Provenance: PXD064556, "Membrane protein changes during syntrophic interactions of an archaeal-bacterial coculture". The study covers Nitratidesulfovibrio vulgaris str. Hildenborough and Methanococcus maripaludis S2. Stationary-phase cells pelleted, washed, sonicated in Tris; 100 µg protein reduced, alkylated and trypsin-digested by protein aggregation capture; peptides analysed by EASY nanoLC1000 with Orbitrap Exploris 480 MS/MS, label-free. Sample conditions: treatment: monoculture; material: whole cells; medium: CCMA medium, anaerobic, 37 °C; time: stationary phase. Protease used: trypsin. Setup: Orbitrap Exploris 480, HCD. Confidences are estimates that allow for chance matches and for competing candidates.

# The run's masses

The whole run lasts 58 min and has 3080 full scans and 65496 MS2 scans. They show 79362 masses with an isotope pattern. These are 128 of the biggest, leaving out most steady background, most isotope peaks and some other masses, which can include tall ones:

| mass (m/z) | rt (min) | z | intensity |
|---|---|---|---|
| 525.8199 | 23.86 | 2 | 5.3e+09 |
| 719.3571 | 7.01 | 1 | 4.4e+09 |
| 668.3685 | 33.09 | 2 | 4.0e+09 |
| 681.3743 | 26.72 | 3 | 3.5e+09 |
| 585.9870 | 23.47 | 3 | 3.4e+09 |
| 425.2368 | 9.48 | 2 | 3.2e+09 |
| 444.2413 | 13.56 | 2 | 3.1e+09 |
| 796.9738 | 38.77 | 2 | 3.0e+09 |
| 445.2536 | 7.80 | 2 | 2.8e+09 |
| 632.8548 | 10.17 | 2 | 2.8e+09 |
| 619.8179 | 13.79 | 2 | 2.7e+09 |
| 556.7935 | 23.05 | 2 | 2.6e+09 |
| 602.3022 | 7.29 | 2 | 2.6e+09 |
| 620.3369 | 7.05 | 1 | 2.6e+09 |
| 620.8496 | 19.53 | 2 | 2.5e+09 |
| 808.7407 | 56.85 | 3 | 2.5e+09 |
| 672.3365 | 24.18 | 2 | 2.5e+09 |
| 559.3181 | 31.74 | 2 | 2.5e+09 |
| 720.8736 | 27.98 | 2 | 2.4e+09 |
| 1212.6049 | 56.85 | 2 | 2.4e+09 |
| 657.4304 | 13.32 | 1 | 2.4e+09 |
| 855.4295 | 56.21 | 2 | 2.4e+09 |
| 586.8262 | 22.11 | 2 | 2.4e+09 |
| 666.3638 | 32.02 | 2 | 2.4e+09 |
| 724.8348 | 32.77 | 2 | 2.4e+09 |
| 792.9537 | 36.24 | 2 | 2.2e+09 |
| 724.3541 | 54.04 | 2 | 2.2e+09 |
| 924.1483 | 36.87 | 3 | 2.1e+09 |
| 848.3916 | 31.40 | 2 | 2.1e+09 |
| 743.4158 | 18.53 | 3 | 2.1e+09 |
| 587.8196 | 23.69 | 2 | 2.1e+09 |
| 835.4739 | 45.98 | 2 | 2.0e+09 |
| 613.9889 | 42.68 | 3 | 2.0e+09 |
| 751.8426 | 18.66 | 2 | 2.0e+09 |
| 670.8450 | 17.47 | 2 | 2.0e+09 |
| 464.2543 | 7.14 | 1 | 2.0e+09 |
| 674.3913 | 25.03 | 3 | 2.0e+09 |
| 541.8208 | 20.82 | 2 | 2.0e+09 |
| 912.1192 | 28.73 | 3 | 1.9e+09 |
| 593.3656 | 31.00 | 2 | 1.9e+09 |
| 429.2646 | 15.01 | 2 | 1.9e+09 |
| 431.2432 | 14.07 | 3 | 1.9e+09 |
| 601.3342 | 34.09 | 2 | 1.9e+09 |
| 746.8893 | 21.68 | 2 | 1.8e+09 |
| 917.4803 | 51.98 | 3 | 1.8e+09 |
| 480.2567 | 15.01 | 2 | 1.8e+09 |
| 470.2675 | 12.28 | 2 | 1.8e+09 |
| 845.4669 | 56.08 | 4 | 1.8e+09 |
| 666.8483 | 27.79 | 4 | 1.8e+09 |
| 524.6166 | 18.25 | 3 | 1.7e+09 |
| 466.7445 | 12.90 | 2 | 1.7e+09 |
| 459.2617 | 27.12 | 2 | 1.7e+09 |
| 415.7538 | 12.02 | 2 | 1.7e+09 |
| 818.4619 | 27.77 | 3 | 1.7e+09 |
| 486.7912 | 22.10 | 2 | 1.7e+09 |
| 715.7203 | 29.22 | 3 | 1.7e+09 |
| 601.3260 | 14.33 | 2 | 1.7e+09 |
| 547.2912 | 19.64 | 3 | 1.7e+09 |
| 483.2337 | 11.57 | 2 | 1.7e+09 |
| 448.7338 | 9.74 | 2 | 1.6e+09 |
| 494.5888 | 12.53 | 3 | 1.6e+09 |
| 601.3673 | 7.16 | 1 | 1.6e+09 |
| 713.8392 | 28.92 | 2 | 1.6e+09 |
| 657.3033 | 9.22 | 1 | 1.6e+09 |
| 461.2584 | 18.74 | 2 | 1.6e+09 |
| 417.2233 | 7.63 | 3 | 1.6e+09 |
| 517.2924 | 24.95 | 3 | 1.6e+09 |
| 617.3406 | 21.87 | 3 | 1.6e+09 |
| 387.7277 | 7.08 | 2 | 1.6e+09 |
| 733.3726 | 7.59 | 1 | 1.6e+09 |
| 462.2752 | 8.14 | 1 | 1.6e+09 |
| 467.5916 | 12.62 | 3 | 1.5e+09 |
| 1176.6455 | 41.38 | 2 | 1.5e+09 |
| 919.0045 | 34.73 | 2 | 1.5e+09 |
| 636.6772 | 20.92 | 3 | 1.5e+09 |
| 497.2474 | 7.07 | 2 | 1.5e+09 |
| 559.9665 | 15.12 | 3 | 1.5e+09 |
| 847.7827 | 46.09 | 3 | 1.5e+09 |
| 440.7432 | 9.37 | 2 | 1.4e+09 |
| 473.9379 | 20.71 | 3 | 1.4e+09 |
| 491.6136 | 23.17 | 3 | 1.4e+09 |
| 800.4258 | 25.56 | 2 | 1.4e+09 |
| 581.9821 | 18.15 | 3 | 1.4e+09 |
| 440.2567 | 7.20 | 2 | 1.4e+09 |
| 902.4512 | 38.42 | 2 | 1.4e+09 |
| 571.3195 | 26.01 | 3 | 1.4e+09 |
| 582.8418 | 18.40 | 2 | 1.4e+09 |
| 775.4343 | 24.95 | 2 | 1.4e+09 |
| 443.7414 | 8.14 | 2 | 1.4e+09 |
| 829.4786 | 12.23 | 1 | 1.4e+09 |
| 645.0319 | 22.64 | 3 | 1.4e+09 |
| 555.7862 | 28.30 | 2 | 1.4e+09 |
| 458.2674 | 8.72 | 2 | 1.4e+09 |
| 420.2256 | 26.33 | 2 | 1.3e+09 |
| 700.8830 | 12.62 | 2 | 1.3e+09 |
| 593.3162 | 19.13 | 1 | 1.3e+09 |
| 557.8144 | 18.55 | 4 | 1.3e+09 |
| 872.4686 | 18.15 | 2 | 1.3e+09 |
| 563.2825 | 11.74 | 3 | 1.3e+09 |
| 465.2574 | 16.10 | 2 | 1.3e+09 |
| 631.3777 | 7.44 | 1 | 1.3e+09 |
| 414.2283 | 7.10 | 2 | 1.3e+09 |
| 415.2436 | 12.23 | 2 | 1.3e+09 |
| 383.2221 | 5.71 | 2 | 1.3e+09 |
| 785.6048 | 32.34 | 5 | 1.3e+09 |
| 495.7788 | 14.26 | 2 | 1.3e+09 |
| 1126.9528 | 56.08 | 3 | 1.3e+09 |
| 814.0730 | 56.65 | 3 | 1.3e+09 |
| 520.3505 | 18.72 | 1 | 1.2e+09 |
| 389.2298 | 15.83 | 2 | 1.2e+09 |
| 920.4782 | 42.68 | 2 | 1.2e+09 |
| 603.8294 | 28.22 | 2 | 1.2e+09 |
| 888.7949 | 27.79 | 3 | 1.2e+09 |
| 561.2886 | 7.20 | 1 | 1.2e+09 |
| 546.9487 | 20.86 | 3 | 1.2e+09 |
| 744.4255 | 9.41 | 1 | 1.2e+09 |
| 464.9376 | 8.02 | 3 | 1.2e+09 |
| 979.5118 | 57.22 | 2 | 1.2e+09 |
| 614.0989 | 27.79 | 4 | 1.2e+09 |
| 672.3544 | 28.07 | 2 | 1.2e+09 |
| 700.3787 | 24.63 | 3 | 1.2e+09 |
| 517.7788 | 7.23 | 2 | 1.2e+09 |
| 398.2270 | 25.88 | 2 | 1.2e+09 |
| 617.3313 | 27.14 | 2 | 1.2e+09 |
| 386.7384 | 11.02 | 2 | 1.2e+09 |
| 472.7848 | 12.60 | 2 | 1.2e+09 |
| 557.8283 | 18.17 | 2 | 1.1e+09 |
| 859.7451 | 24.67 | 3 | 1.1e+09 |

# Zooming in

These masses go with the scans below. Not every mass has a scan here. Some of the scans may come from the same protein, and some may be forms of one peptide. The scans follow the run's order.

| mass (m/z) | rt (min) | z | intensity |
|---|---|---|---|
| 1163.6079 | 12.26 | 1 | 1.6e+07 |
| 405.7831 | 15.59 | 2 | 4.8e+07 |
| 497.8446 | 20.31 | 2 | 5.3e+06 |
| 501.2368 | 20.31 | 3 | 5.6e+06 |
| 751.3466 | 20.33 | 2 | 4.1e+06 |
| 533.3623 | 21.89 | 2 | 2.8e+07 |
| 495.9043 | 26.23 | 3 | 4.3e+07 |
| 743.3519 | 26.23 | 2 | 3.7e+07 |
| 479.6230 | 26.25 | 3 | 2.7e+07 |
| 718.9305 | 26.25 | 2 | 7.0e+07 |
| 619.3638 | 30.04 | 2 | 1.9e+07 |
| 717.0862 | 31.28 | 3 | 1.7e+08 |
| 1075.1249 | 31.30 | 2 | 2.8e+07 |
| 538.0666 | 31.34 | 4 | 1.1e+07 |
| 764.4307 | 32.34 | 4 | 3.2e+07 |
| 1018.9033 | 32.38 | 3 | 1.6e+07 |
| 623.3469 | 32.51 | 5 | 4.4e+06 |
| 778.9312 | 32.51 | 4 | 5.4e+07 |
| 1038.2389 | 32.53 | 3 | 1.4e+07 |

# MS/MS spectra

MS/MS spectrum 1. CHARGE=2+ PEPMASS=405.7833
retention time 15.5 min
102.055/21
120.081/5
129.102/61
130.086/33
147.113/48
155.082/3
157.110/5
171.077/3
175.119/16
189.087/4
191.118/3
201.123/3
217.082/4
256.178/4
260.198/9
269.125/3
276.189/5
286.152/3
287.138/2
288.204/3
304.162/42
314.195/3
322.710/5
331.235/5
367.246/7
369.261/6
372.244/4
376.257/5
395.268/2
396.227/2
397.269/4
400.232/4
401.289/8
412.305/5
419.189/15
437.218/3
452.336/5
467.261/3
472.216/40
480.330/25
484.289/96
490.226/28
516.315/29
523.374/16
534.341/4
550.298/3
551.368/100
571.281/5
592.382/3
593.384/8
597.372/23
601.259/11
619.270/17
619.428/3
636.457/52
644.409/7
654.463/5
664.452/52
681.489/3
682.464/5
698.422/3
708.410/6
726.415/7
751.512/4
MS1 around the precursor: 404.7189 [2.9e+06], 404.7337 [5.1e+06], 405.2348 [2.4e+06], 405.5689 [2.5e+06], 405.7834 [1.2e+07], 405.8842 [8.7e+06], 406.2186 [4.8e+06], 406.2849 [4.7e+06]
Peptide matches:
- RPLIAIK - 0.95
Identified fragments: {"129.102": "y1-H2O+", "130.086": "y1-NH3+", "147.113": "y1+", "260.198": "y2+", "276.189": "b5++", "331.235": "y3+", "367.246": "b3+", "395.268": "int. PLIA", "397.269": "prec-NH3++", "452.336": "a4+", "480.330": "b4+", "523.374": "a5+", "534.341": "b5-NH3+", "551.368": "b5+", "636.457": "a6+", "654.463": "y6+", "664.452": "b6+"}

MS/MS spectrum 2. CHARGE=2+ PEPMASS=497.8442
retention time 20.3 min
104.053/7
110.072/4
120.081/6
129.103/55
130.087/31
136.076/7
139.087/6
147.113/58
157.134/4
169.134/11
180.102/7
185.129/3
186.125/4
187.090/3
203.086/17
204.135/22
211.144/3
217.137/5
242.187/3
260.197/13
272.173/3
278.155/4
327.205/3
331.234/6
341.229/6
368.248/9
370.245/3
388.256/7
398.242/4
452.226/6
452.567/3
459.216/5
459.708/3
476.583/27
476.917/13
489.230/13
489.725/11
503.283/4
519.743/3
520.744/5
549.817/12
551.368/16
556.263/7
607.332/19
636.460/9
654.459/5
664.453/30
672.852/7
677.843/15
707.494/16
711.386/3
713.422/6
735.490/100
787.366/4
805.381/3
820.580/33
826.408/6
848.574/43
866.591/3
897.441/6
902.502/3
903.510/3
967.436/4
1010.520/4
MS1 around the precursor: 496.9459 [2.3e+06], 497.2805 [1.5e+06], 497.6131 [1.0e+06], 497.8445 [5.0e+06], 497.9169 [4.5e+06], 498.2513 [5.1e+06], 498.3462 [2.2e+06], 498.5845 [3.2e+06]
Against scan 1, the neutral mass is about 184.12 Da heavier. Recurring here: that scan's y1+, y2+, y3+ and y6+. Moved by the same mass, divided by the ion's charge: scan 1's b3+ to 551.368 (b5+ here), b4+ to 664.453 (b6+ here), b5+ to 735.490 (b7+ here), b5++ to 368.248 (b7++ here), b6+ to 848.574 (b8+ here).
Peptide matches:
- LARPLIAIK - 0.99
Identified fragments: {"129.103": "y1-H2O+", "130.087": "y1-NH3+", "147.113": "y1+", "157.134": "a2+", "185.129": "b2+", "211.144": "int. PL", "242.187": "y2-H2O+", "260.197": "y2+", "331.234": "y3+", "341.229": "b3+", "368.248": "b7++", "551.368": "b5+", "636.460": "a6+", "654.459": "y6+", "664.453": "b6+", "707.494": "a7+", "735.490": "b7+", "820.580": "a8+", "848.574": "b8+"}

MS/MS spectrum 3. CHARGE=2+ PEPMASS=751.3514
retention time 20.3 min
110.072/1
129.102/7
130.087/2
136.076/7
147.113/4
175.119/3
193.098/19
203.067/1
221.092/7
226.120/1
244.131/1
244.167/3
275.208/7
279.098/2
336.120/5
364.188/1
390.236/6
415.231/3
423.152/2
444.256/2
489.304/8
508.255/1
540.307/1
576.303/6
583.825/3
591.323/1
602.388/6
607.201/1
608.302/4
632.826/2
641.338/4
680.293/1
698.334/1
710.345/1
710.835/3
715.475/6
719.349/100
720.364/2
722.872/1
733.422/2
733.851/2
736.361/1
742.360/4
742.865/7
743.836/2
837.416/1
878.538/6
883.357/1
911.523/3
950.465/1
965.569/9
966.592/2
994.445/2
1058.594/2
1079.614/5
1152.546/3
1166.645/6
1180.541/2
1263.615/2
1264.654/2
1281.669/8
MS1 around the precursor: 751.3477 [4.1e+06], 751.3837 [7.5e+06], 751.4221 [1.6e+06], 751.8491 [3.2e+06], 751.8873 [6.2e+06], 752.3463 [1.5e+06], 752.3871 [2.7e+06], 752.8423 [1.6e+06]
Peptide matches:
- GNDQFRFESVM[+15.9949]R - 0.90
Identified fragments: {"175.119": "y1+", "444.256": "y4-CH4SO+", "508.255": "y4+", "576.303": "y9-CH4SO++", "608.302": "y9++", "719.349": "prec-CH4SO++", "720.364": "y6-CH4SO+", "994.445": "b8+", "1152.546": "a10+", "1180.541": "b10+"}
Probably mixed in: GYDSNSYLIVDKK/2 at m/z 751.38, with y1+ 147.113, b2+ 221.092, y2+ 275.208, b3+ 336.120, y3+ 390.236, b4+ 423.152, y4+ 489.304, y5+ 602.388, y6+ 715.475, y7+ 878.538, y8+ 965.569, y9+ 1079.614, y10+ 1166.645, y11+ 1281.669

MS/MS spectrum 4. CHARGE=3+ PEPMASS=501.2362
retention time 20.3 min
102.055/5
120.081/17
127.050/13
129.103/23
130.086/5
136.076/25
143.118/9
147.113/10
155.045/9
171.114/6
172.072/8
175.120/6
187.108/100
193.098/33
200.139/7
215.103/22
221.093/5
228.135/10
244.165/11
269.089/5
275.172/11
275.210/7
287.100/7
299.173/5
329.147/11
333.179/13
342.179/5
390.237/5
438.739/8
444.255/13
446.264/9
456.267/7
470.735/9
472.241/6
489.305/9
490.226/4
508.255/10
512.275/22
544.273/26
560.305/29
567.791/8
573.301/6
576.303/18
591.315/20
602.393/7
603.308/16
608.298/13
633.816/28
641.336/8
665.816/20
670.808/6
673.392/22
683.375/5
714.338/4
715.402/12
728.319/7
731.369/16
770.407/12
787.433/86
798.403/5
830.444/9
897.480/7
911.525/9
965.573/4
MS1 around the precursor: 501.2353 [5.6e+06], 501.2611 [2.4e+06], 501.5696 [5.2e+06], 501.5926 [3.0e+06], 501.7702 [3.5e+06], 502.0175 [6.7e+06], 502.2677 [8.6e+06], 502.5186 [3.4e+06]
Same neutral mass as scan 3, in a different charge state and at about the same time. Recurring here: that scan's y1+, y4+ and y9++.
Peptide matches:
- GNDQFRFESVM[+15.9949]R - 0.90
Identified fragments: {"102.055": "imm E", "120.081": "imm F", "155.045": "b2-NH3+", "172.072": "b2+", "175.120": "y1+", "269.089": "b3-H2O+", "287.100": "b3+", "438.739": "y7-CH4SO++", "444.255": "y4-CH4SO+", "470.735": "y7++", "508.255": "y4+", "512.275": "y8-CH4SO++", "544.273": "y8++", "573.301": "y5-CH4SO+", "576.303": "y9-CH4SO++", "608.298": "y9++", "633.816": "y10-CH4SO++", "665.816": "y10++"}
Probably mixed in: DVNINIGEK/2 at m/z 501.27, with y1+ 147.113, b2+ 215.103, b3+ 329.147, y3+ 333.179, y4+ 446.264, y5+ 560.305, y6+ 673.392, y7+ 787.433

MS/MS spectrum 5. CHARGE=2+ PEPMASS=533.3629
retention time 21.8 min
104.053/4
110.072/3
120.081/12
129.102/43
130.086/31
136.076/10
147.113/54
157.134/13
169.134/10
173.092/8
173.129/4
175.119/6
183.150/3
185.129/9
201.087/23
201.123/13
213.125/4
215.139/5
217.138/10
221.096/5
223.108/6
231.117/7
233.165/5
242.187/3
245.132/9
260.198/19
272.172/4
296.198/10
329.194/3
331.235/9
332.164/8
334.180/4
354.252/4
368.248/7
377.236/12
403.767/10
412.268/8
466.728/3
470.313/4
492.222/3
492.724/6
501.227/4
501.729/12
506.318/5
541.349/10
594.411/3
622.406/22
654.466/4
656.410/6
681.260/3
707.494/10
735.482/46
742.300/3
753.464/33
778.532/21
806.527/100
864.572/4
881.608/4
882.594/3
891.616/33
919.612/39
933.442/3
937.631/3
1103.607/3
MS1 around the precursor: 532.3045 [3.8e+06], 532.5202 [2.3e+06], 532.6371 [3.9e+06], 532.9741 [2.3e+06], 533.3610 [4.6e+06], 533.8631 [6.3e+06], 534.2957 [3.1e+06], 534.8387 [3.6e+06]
Relative to scan 2, this peptide measures about 71.04 Da heavier. The peaks in common include scan 2's y1+, y2+ and y3+. Shifted by that mass, divided by the ion's charge: that scan's b3+ to 412.268 (b4+ here), b5+ to 622.406 (b6+ here), b7+ to 806.527 (b8+ here), b7++ to 403.767 (b8++ here), b8+ to 919.612 (b9+ here).
Peptide matches:
- ALARPLIAIK - 0.99
Identified fragments: {"129.102": "y1-H2O+", "130.086": "y1-NH3+", "147.113": "y1+", "157.134": "a2+", "185.129": "b2+", "242.187": "y2-H2O+", "260.198": "y2+", "331.235": "y3+", "368.248": "b7++", "403.767": "b8++", "412.268": "b4+", "594.411": "a6+", "622.406": "b6+", "778.532": "a8+", "806.527": "b8+", "864.572": "y8-NH3+", "891.616": "a9+", "919.612": "b9+"}

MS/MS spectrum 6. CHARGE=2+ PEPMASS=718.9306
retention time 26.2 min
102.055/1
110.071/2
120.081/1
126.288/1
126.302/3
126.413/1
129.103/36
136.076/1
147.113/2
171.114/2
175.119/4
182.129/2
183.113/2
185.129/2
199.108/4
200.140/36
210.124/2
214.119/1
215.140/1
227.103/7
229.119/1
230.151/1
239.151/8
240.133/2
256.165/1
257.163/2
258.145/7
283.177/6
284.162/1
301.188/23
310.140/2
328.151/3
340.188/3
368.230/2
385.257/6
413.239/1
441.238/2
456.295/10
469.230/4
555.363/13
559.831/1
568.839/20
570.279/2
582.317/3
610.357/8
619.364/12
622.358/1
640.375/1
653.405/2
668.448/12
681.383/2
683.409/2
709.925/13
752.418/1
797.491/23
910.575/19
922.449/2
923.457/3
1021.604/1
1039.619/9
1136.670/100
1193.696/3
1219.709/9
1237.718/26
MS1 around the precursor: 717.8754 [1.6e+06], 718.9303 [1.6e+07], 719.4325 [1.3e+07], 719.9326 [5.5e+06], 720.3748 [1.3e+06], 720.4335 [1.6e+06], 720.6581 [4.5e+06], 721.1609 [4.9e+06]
Peptide matches:
- AKTPEIEIVAPIR - 0.99
Identified fragments: {"102.055": "imm E", "171.114": "int. VA", "175.119": "y1+", "182.129": "b2-H2O+", "183.113": "b2-NH3+", "199.108": "int. TP", "200.140": "b2+", "227.103": "int. PE", "230.151": "int. KT", "283.177": "b3-H2O+", "284.162": "b3-NH3+", "301.188": "b3+", "310.140": "int. TPE-H2O", "328.151": "int. TPE", "340.188": "int. PEI", "368.230": "y3-NH3+", "385.257": "y3+", "413.239": "int. EIVA", "441.238": "int. TPEI", "456.295": "y4+", "469.230": "int. PEIE", "555.363": "y5+", "559.831": "y10-H2O++", "568.839": "y10++", "582.317": "int. PEIEI", "610.357": "y11-H2O++", "619.364": "y11++", "622.358": "b6-H2O+", "668.448": "y6+", "681.383": "int. PEIEIV", "683.409": "y12++", "709.925": "prec-H2O++", "797.491": "y7+", "910.575": "y8+", "1021.604": "y9-H2O+", "1039.619": "y9+", "1136.670": "y10+", "1219.709": "y11-H2O+", "1237.718": "y11+"}

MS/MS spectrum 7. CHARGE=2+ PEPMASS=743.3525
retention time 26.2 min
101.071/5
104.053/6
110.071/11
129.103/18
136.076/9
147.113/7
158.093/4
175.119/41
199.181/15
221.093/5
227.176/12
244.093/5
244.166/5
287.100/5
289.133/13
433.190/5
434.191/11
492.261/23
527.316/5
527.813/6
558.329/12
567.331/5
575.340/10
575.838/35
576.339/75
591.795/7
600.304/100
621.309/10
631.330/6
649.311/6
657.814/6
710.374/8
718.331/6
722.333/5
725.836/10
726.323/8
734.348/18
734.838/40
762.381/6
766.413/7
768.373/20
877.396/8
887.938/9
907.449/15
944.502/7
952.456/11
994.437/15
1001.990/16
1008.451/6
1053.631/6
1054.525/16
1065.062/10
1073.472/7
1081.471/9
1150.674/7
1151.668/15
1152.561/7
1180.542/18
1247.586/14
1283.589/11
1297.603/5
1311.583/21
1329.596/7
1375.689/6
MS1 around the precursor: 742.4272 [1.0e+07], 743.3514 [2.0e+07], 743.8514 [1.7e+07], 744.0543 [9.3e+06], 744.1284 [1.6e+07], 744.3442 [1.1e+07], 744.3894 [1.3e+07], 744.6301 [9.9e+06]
Relative to scan 4, the neutral mass is about 16.00 Da lighter. Shared peaks include that scan's b3+ and y1+. Shifted by that mass, divided by the ion's charge: that scan's y4+ to 492.261, y9++ to 600.304, y10++ to 657.814.
Peptide matches:
- GNDQFRFESVMR - 0.99
Identified fragments: {"101.071": "imm Q", "104.053": "imm M", "158.093": "y1-NH3+", "175.119": "y1+", "244.093": "int. DQ", "287.100": "b3+", "289.133": "y2-NH3+", "492.261": "y4+", "591.795": "y9-NH3++", "600.304": "y9++", "621.309": "y5+", "649.311": "y10-NH3++", "657.814": "y10++", "718.331": "b6+", "734.348": "prec-H2O++", "734.838": "prec-NH3++", "768.373": "y6+", "907.449": "y7-NH3+", "994.437": "b8+", "1054.525": "y8-NH3+", "1081.471": "b9+", "1180.542": "b10+", "1283.589": "a11+", "1297.603": "y10-NH3+", "1311.583": "b11+"}
Probably mixed in: LLVEGENVKGAEIDMGYVHR/3 at m/z 743.72, with b2+ 227.176, y5+ 631.330, y7+ 877.396, y11+ 1247.586, y12+ 1375.689

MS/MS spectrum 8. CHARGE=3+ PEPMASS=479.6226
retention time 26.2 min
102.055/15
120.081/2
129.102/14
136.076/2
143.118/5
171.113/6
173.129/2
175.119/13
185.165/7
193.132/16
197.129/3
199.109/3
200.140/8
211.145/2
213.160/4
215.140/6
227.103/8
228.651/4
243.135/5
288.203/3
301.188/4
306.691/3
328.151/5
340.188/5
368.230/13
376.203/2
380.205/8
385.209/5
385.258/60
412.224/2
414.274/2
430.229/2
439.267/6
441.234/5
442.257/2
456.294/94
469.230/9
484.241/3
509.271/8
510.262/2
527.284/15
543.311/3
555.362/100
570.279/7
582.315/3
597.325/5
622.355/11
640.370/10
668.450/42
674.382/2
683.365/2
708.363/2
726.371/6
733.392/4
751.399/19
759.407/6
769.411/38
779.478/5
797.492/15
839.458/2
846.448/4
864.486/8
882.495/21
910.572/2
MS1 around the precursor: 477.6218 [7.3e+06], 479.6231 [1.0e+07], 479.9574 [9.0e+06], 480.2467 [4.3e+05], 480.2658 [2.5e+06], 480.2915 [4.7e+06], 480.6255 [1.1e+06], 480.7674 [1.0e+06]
The same neutral mass as scan 6, at another charge and at about the same time. Shared peaks include that scan's b3+, y1+, y3+, y4+, y5+, y6+, y7+ and y8+.
Peptide matches:
- AKTPEIEIVAPIR - 0.98
Identified fragments: {"102.055": "imm E", "143.118": "int. VA-CO", "171.113": "int. VA", "175.119": "y1+", "185.165": "int. IV-CO", "193.132": "y3++", "199.109": "int. TP", "200.140": "b2+", "211.145": "int. PI", "213.160": "int. IV", "215.140": "int. EI-CO", "227.103": "int. PE", "228.651": "y4++", "243.135": "int. EI", "288.203": "y2+", "301.188": "b3+", "328.151": "int. TPE", "340.188": "int. PEI", "368.230": "y3-NH3+", "376.203": "b7-H2O++", "385.209": "b7++", "385.258": "y3+", "439.267": "y4-NH3+", "441.234": "int. TPEI", "456.294": "y4+", "469.230": "int. PEIE", "509.271": "b5-H2O+", "510.262": "b5-NH3+", "527.284": "b5+", "555.362": "y5+", "582.315": "int. PEIEI", "622.355": "b6-H2O+", "640.370": "b6+", "668.450": "y6+", "751.399": "b7-H2O+", "769.411": "b7+", "779.478": "y7-H2O+", "797.492": "y7+", "864.486": "b8-H2O+", "882.495": "b8+", "910.572": "y8+"}

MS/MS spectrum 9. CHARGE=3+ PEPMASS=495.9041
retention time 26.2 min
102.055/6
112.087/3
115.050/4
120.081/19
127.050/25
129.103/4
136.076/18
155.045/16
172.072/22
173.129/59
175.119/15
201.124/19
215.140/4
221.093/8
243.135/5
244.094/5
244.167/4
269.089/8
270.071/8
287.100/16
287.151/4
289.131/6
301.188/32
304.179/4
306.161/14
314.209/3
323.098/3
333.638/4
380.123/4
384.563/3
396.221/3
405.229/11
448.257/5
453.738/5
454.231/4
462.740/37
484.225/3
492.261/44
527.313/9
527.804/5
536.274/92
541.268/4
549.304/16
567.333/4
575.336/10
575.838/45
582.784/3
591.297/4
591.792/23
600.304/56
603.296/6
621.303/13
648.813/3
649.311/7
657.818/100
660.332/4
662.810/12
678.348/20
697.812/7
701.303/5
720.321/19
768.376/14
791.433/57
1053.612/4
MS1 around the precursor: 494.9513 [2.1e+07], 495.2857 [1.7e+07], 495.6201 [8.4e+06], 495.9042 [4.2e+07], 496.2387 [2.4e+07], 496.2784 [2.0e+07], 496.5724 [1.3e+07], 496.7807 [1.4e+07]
The same neutral mass as scan 7, at another charge and at about the same time. Recurring here: scan 7's b3+, y1+, y4+, y5+, y6+, y9++ and y10++.
Peptide matches:
- GNDQFRFESVMR - 0.99
Identified fragments: {"102.055": "imm E", "112.087": "imm R-NH3", "120.081": "imm F", "155.045": "b2-NH3+", "172.072": "b2+", "175.119": "y1+", "244.094": "int. DQ", "269.089": "b3-H2O+", "270.071": "b3-NH3+", "287.100": "b3+", "289.131": "y2-NH3+", "304.179": "int. FR", "306.161": "y2+", "405.229": "y3+", "453.738": "y7-H2O++", "454.231": "y7-NH3++", "462.740": "y7++", "492.261": "y4+", "536.274": "y8++", "591.297": "y9-H2O++", "591.792": "y9-NH3++", "600.304": "y9++", "603.296": "y5-H2O+", "621.303": "y5+", "648.813": "y10-H2O++", "649.311": "y10-NH3++", "657.818": "y10++", "701.303": "b6-NH3+", "768.376": "y6+"}
Probably mixed in: SILETFPGK/2 at m/z 496.28, with b2+ 201.124, y3+ 301.188, b3+ 314.209, y4+ 448.257, y5+ 549.304, y6+ 678.348, y7+ 791.433

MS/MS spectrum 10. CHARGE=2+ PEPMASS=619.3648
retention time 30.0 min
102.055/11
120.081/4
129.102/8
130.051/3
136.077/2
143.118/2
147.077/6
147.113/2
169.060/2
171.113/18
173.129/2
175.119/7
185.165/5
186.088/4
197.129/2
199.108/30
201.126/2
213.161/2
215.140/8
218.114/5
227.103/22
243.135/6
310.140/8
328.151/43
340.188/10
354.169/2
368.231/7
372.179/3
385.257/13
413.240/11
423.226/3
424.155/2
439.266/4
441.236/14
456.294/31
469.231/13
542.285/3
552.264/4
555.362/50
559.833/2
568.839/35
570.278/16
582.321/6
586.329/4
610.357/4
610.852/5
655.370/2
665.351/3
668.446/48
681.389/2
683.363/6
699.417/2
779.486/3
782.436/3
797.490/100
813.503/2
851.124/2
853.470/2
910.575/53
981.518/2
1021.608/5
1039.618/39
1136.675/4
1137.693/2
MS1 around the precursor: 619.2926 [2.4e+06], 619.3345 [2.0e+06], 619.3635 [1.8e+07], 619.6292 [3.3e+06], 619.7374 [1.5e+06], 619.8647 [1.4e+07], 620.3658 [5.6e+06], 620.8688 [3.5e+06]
Against scan 8, the neutral mass is about 199.13 Da lighter. Shared peaks include scan 8's y1+, y3+, y4+, y5+, y6+, y7+ and y8+. Shifted by that mass: scan 8's b5+ to 328.151 (b3+ here), b6+ to 441.236 (b4+ here), b7+ to 570.278 (b5+ here), b8+ to 683.363 (b6+ here).
Peptide matches:
- TPEIEIVAPIR - 0.99
Identified fragments: {"102.055": "imm E", "171.113": "a2+", "175.119": "y1+", "185.165": "int. IV-CO", "199.108": "b2+", "213.161": "int. IV", "215.140": "int. EI-CO", "227.103": "int. PE", "243.135": "int. EI", "310.140": "b3-H2O+", "328.151": "b3+", "340.188": "int. PEI", "354.169": "int. EIE-H2O", "368.231": "y3-NH3+", "372.179": "int. EIE", "385.257": "y3+", "413.240": "a4+", "423.226": "b4-H2O+", "439.266": "y4-NH3+", "441.236": "b4+", "456.294": "y4+", "469.231": "int. PEIE", "542.285": "a5+", "552.264": "b5-H2O+", "555.362": "y5+", "559.833": "y10-H2O++", "568.839": "y10++", "570.278": "b5+", "610.357": "prec-H2O++", "610.852": "prec-NH3++", "655.370": "a6+", "665.351": "b6-H2O+", "668.446": "y6+", "681.389": "int. PEIEIV", "683.363": "b6+", "779.486": "y7-H2O+", "782.436": "b7+", "797.490": "y7+", "853.470": "b8+", "910.575": "y8+", "1021.608": "y9-H2O+", "1039.618": "y9+", "1136.675": "y10+"}

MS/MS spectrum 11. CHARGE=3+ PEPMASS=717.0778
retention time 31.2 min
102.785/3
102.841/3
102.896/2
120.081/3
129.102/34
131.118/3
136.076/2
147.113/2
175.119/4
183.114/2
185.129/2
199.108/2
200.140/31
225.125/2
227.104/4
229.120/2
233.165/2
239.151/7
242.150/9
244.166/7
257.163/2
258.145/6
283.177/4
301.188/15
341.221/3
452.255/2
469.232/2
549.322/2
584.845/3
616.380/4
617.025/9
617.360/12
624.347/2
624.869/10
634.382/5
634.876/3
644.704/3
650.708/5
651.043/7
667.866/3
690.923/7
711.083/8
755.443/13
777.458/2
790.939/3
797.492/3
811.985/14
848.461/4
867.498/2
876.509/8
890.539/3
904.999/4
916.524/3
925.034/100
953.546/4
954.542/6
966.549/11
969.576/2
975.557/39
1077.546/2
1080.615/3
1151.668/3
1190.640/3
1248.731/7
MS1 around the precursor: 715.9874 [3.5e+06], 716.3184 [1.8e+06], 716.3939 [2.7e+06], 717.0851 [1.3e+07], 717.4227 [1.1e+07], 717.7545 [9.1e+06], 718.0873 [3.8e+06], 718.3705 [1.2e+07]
Relative to scan 6, the neutral mass is about 712.36 Da heavier. The peaks in common include that scan's b2+, b3+ and y1+. Moved by the same mass, divided by the ion's charge: scan 6's y10++ to 925.034 (y16++ here), y11++ to 975.557 (y17++ here).
Peptide matches:
- AKTPEIEIVAPIRDLNLTR - 0.90
Identified fragments: {"175.119": "y1+", "183.114": "b2-NH3+", "199.108": "int. TP", "200.140": "b2+", "227.104": "int. PE", "229.120": "int. DL", "283.177": "b3-H2O+", "301.188": "b3+", "341.221": "int. LNL", "469.232": "int. PEIE", "549.322": "y9++", "584.845": "y10++", "616.380": "y5+", "617.025": "y16+++", "617.360": "y16+++ 13C", "634.382": "y11++", "650.708": "y17+++", "651.043": "y17+++ 13C", "690.923": "y12++", "711.083": "prec-H2O+++", "755.443": "y13++", "811.985": "y14++", "867.498": "y15-H2O++", "876.509": "y15++", "916.524": "y16-NH3++", "925.034": "y16++", "966.549": "y17-H2O++", "975.557": "y17++", "1080.615": "y9-NH3+"}
Probably mixed in: VSDELIEKYLPK/2 at m/z 717.40, with y1+ 147.113, y2+ 244.166, y6+ 777.458, y7+ 890.539, b9+ 1077.546, b10+ 1190.640

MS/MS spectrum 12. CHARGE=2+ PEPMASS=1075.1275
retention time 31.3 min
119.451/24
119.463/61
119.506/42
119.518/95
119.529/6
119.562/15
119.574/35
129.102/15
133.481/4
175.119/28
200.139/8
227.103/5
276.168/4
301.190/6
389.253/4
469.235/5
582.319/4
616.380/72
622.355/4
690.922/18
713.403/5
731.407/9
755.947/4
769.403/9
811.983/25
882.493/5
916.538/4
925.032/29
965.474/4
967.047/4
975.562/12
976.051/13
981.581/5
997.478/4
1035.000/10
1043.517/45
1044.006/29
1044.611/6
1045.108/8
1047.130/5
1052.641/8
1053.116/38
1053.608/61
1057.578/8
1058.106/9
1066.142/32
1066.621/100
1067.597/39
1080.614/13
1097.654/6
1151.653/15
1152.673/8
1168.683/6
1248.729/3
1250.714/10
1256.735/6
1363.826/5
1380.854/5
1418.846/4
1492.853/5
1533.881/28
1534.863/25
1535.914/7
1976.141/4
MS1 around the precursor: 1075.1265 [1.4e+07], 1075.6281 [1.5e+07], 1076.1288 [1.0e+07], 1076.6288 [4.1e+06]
The same neutral mass as scan 11, at another charge and at about the same time. Recurring here: that scan's b2+, b3+, y1+, y5+, y12++, y14++, y16++ and y17++.
Peptide matches:
- AKTPEIEIVAPIRDLNLTR - 0.99
Identified fragments: {"175.119": "y1+", "200.139": "b2+", "276.168": "y2+", "301.190": "b3+", "389.253": "y3+", "582.319": "int. PEIEI", "616.380": "y5+", "622.355": "b6-H2O+", "690.922": "y12++", "713.403": "y6-H2O+", "731.407": "y6+", "769.403": "b7+", "811.983": "y14++", "882.493": "b8+", "925.032": "y16++", "967.047": "y17-NH3++", "975.562": "y17++", "981.581": "b9+", "1066.621": "prec-NH3++", "1080.614": "y9-NH3+", "1097.654": "y9+", "1151.653": "y10-NH3+", "1168.683": "y10+", "1250.714": "y11-NH3+", "1363.826": "y12-NH3+", "1380.854": "y12+", "1418.846": "b13+", "1492.853": "y13-NH3+", "1533.881": "b14+"}

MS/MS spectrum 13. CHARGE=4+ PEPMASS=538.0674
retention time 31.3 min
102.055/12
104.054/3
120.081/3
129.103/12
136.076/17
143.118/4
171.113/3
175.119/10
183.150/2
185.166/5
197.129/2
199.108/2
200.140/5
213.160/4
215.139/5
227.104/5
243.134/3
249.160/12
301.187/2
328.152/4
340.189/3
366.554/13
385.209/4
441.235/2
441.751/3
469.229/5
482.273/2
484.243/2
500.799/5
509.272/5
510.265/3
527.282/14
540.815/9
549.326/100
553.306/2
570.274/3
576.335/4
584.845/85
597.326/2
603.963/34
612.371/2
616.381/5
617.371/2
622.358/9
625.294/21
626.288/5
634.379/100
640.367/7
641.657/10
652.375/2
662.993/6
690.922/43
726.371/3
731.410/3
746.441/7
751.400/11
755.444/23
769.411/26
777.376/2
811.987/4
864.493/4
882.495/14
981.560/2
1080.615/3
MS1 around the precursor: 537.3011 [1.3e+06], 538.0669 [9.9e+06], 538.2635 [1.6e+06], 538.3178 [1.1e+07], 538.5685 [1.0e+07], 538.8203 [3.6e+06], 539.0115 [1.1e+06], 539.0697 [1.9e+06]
Same neutral mass as scan 12, in a different charge state and at about the same time. Recurring here: scan 12's b7+, b8+, b9+, y1+, y5+, y6+, y12++ and y14++.
Peptide matches:
- AKTPEIEIVAPIRDLNLTR - 0.98
Identified fragments: {"102.055": "imm E", "143.118": "int. VA-CO", "171.113": "int. VA", "175.119": "y1+", "185.166": "int. IV-CO", "197.129": "int. LT-H2O", "199.108": "int. TP", "200.140": "b2+", "213.160": "int. IV", "215.139": "int. LT", "227.104": "int. PE", "243.134": "int. EI", "301.187": "b3+", "328.152": "int. TPE", "340.189": "int. PEI", "366.554": "y9+++", "385.209": "b7++", "441.235": "int. TPEI", "441.751": "b8++", "469.229": "int. PEIE", "482.273": "int. PIRD", "500.799": "y8++", "509.272": "b5-H2O+", "527.282": "b5+", "540.815": "y9-NH3++", "549.326": "y9++", "576.335": "y10-NH3++", "584.845": "y10++", "612.371": "a6+", "616.381": "y5+", "622.358": "b6-H2O+", "634.379": "y11++", "640.367": "b6+", "690.922": "y12++", "731.410": "y6+", "746.441": "y13-H2O++", "751.400": "b7-H2O+", "755.444": "y13++", "769.411": "b7+", "811.987": "y14++", "882.495": "b8+", "981.560": "b9+", "1080.615": "y9-NH3+"}

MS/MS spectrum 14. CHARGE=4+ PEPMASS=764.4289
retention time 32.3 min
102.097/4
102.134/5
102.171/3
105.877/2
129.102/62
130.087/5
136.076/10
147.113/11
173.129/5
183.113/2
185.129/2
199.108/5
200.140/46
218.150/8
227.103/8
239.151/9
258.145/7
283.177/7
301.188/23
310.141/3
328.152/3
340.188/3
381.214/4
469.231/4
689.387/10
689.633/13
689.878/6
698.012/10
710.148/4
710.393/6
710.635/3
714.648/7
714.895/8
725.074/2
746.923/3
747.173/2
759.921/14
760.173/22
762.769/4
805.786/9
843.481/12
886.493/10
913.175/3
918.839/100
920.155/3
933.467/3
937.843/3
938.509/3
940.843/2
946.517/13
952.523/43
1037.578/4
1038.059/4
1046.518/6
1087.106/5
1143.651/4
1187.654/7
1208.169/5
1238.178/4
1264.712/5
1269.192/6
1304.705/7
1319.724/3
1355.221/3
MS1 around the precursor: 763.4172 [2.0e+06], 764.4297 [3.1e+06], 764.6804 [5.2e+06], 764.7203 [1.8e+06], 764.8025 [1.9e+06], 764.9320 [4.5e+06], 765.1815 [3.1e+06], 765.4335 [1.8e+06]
Compared with scan 13, this peptide measures about 905.45 Da heavier. Shared peaks include that scan's b2+ and b3+. Moved by the same mass, divided by the ion's charge: scan 13's y10++ to 1037.578 (y18++ here), y11++ to 1087.106 (y19++ here), y12++ to 1143.651 (y20++ here), y13++ to 1208.169 (y21++ here), y14++ to 1264.712 (y22++ here).
Peptide matches:
- AKTPEIEIVAPIRDLNLTRTEEIAYAK - 0.90
Identified fragments: {"129.102": "y1-H2O+", "130.087": "y1-NH3+", "136.076": "imm Y", "147.113": "y1+", "183.113": "b2-NH3+", "185.129": "int. IA", "199.108": "int. TP", "200.140": "b2+", "218.150": "y2+", "227.103": "int. PE", "283.177": "b3-H2O+", "301.188": "b3+", "310.141": "int. TPE-H2O", "328.152": "int. TPE", "340.188": "int. PEI", "381.214": "y3+", "469.231": "int. PEIE", "689.387": "y24++++", "689.633": "y24++++ 13C", "689.878": "y24++++ 13C2", "714.648": "y25++++", "714.895": "y25++++ 13C", "725.074": "y19+++", "759.921": "prec-H2O++++", "760.173": "prec-NH3++++", "762.769": "y20+++", "805.786": "y21+++", "843.481": "y22+++", "886.493": "y23+++", "918.839": "y24+++", "946.517": "b25+++", "952.523": "y25+++", "1037.578": "y18++", "1087.106": "y19++", "1143.651": "y20++", "1208.169": "y21++", "1264.712": "y22++"}

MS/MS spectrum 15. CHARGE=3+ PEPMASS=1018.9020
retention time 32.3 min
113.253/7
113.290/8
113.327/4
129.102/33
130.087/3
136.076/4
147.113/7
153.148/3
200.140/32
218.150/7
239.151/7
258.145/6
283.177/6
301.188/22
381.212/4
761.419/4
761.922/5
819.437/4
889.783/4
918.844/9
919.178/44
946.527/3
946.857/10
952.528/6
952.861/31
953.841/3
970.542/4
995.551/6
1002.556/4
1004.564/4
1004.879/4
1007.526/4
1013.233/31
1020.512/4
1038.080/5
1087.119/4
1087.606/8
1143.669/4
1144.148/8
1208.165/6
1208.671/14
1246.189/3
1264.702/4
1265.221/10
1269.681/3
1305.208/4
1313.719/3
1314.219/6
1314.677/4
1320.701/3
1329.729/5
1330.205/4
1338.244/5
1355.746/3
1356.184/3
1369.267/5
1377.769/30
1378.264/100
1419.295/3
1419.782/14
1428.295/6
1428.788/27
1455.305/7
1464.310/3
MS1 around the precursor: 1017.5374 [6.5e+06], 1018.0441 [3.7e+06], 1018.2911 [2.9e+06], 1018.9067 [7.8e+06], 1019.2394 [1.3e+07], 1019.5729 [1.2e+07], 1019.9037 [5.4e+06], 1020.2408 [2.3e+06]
The same neutral mass as scan 14, in a different charge state and at about the same time. The peaks in common include that scan's y1+, y2+, y3+, y19++, y21++, y22++, y24+++ and y25+++.
Peptide matches:
- AKTPEIEIVAPIRDLNLTRTEEIAYAK - 0.90
Identified fragments: {"129.102": "y1-H2O+", "130.087": "y1-NH3+", "136.076": "imm Y", "147.113": "y1+", "200.140": "b2+", "218.150": "y2+", "283.177": "b3-H2O+", "301.188": "b3+", "381.212": "y3+", "761.419": "y13++", "761.922": "y13++ 13C", "918.844": "y24+++", "952.528": "y25+++", "1013.233": "prec-NH3+++", "1087.119": "y19++", "1208.165": "y21++", "1208.671": "y21++ 13C", "1264.702": "y22++", "1320.701": "y23-NH3++", "1369.267": "y24-NH3++", "1377.769": "y24++", "1419.295": "b25++", "1419.782": "y25-NH3++", "1428.295": "y25++"}

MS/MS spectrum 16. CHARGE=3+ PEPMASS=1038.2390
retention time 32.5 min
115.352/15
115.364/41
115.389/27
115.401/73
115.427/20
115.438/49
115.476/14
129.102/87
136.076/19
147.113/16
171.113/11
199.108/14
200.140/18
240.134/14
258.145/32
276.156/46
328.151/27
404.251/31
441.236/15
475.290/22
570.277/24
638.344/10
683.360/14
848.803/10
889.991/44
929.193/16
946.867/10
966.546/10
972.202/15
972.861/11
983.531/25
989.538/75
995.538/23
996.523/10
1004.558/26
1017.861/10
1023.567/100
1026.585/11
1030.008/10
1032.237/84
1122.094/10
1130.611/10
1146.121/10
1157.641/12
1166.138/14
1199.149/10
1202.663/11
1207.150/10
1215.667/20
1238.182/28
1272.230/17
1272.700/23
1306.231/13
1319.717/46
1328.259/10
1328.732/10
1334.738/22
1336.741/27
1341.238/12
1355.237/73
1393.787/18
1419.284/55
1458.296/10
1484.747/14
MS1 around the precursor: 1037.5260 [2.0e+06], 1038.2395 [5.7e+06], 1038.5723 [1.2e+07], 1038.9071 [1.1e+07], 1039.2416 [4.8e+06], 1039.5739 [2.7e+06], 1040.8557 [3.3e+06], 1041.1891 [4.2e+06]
Against scan 10, this peptide measures about 1874.98 Da heavier. The peaks in common include that scan's b2+, b3+, b4+, b5+ and b6+.
Peptide matches:
- TPEIEIVAPIRDLNLTRTEEIAYAKEK - 0.99
Identified fragments: {"129.102": "y1-H2O+", "136.076": "imm Y", "147.113": "y1+", "171.113": "a2+", "199.108": "b2+", "200.140": "int. AK", "258.145": "y2-H2O+", "276.156": "y2+", "328.151": "b3+", "404.251": "y3+", "441.236": "b4+", "475.290": "y4+", "570.277": "b5+", "638.344": "y5+", "683.360": "b6+", "889.991": "y15++", "929.193": "y24+++", "966.546": "b17++", "972.202": "y25+++", "1004.558": "y26+++", "1032.237": "prec-H2O+++", "1122.094": "y19-NH3++", "1130.611": "y19++", "1146.121": "b20++", "1157.641": "y20-NH3++", "1166.138": "y20++", "1202.663": "b21++", "1207.150": "y21-NH3++", "1215.667": "y21++", "1238.182": "b22++", "1272.230": "y22++", "1319.717": "b23++", "1334.738": "b12+", "1336.741": "y23++", "1355.237": "b24++", "1419.284": "b25++"}

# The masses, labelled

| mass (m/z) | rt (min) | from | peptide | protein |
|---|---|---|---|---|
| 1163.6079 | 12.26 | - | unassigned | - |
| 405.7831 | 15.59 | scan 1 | RPLIAIK | argG |
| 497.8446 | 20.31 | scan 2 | LARPLIAIK | argG |
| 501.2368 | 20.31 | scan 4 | GNDQFRFESVM[+15.9949]R | argG |
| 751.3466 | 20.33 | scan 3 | GNDQFRFESVM[+15.9949]R | argG |
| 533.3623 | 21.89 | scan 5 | ALARPLIAIK | argG |
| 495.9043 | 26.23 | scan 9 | GNDQFRFESVMR | argG |
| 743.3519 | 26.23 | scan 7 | GNDQFRFESVMR | argG |
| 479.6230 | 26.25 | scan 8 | AKTPEIEIVAPIR | argG |
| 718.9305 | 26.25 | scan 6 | AKTPEIEIVAPIR | argG |
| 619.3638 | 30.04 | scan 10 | TPEIEIVAPIR | argG |
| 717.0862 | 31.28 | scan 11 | AKTPEIEIVAPIRDLNLTR | argG |
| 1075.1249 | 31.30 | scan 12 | AKTPEIEIVAPIRDLNLTR | argG |
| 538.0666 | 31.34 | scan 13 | AKTPEIEIVAPIRDLNLTR | argG |
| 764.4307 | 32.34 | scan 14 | AKTPEIEIVAPIRDLNLTRTEEIAYAK | argG |
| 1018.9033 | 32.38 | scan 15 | AKTPEIEIVAPIRDLNLTRTEEIAYAK | argG |
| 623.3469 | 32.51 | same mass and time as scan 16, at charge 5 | TPEIEIVAPIRDLNLTRTEEIAYAKEK | argG |
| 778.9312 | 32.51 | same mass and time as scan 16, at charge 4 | TPEIEIVAPIRDLNLTRTEEIAYAKEK | argG |
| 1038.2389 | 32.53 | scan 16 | TPEIEIVAPIRDLNLTRTEEIAYAKEK | argG |

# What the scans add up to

- Scans 1, 2, 3, 4, 5, 6, 7, 8, 9, 10, 11, 12, 13, 14, 15 and 16: 9 peptides of Argininosuccinate synthase (argG, P61527). These scans cover residues 92-101 and 122-162 of its 397 residues.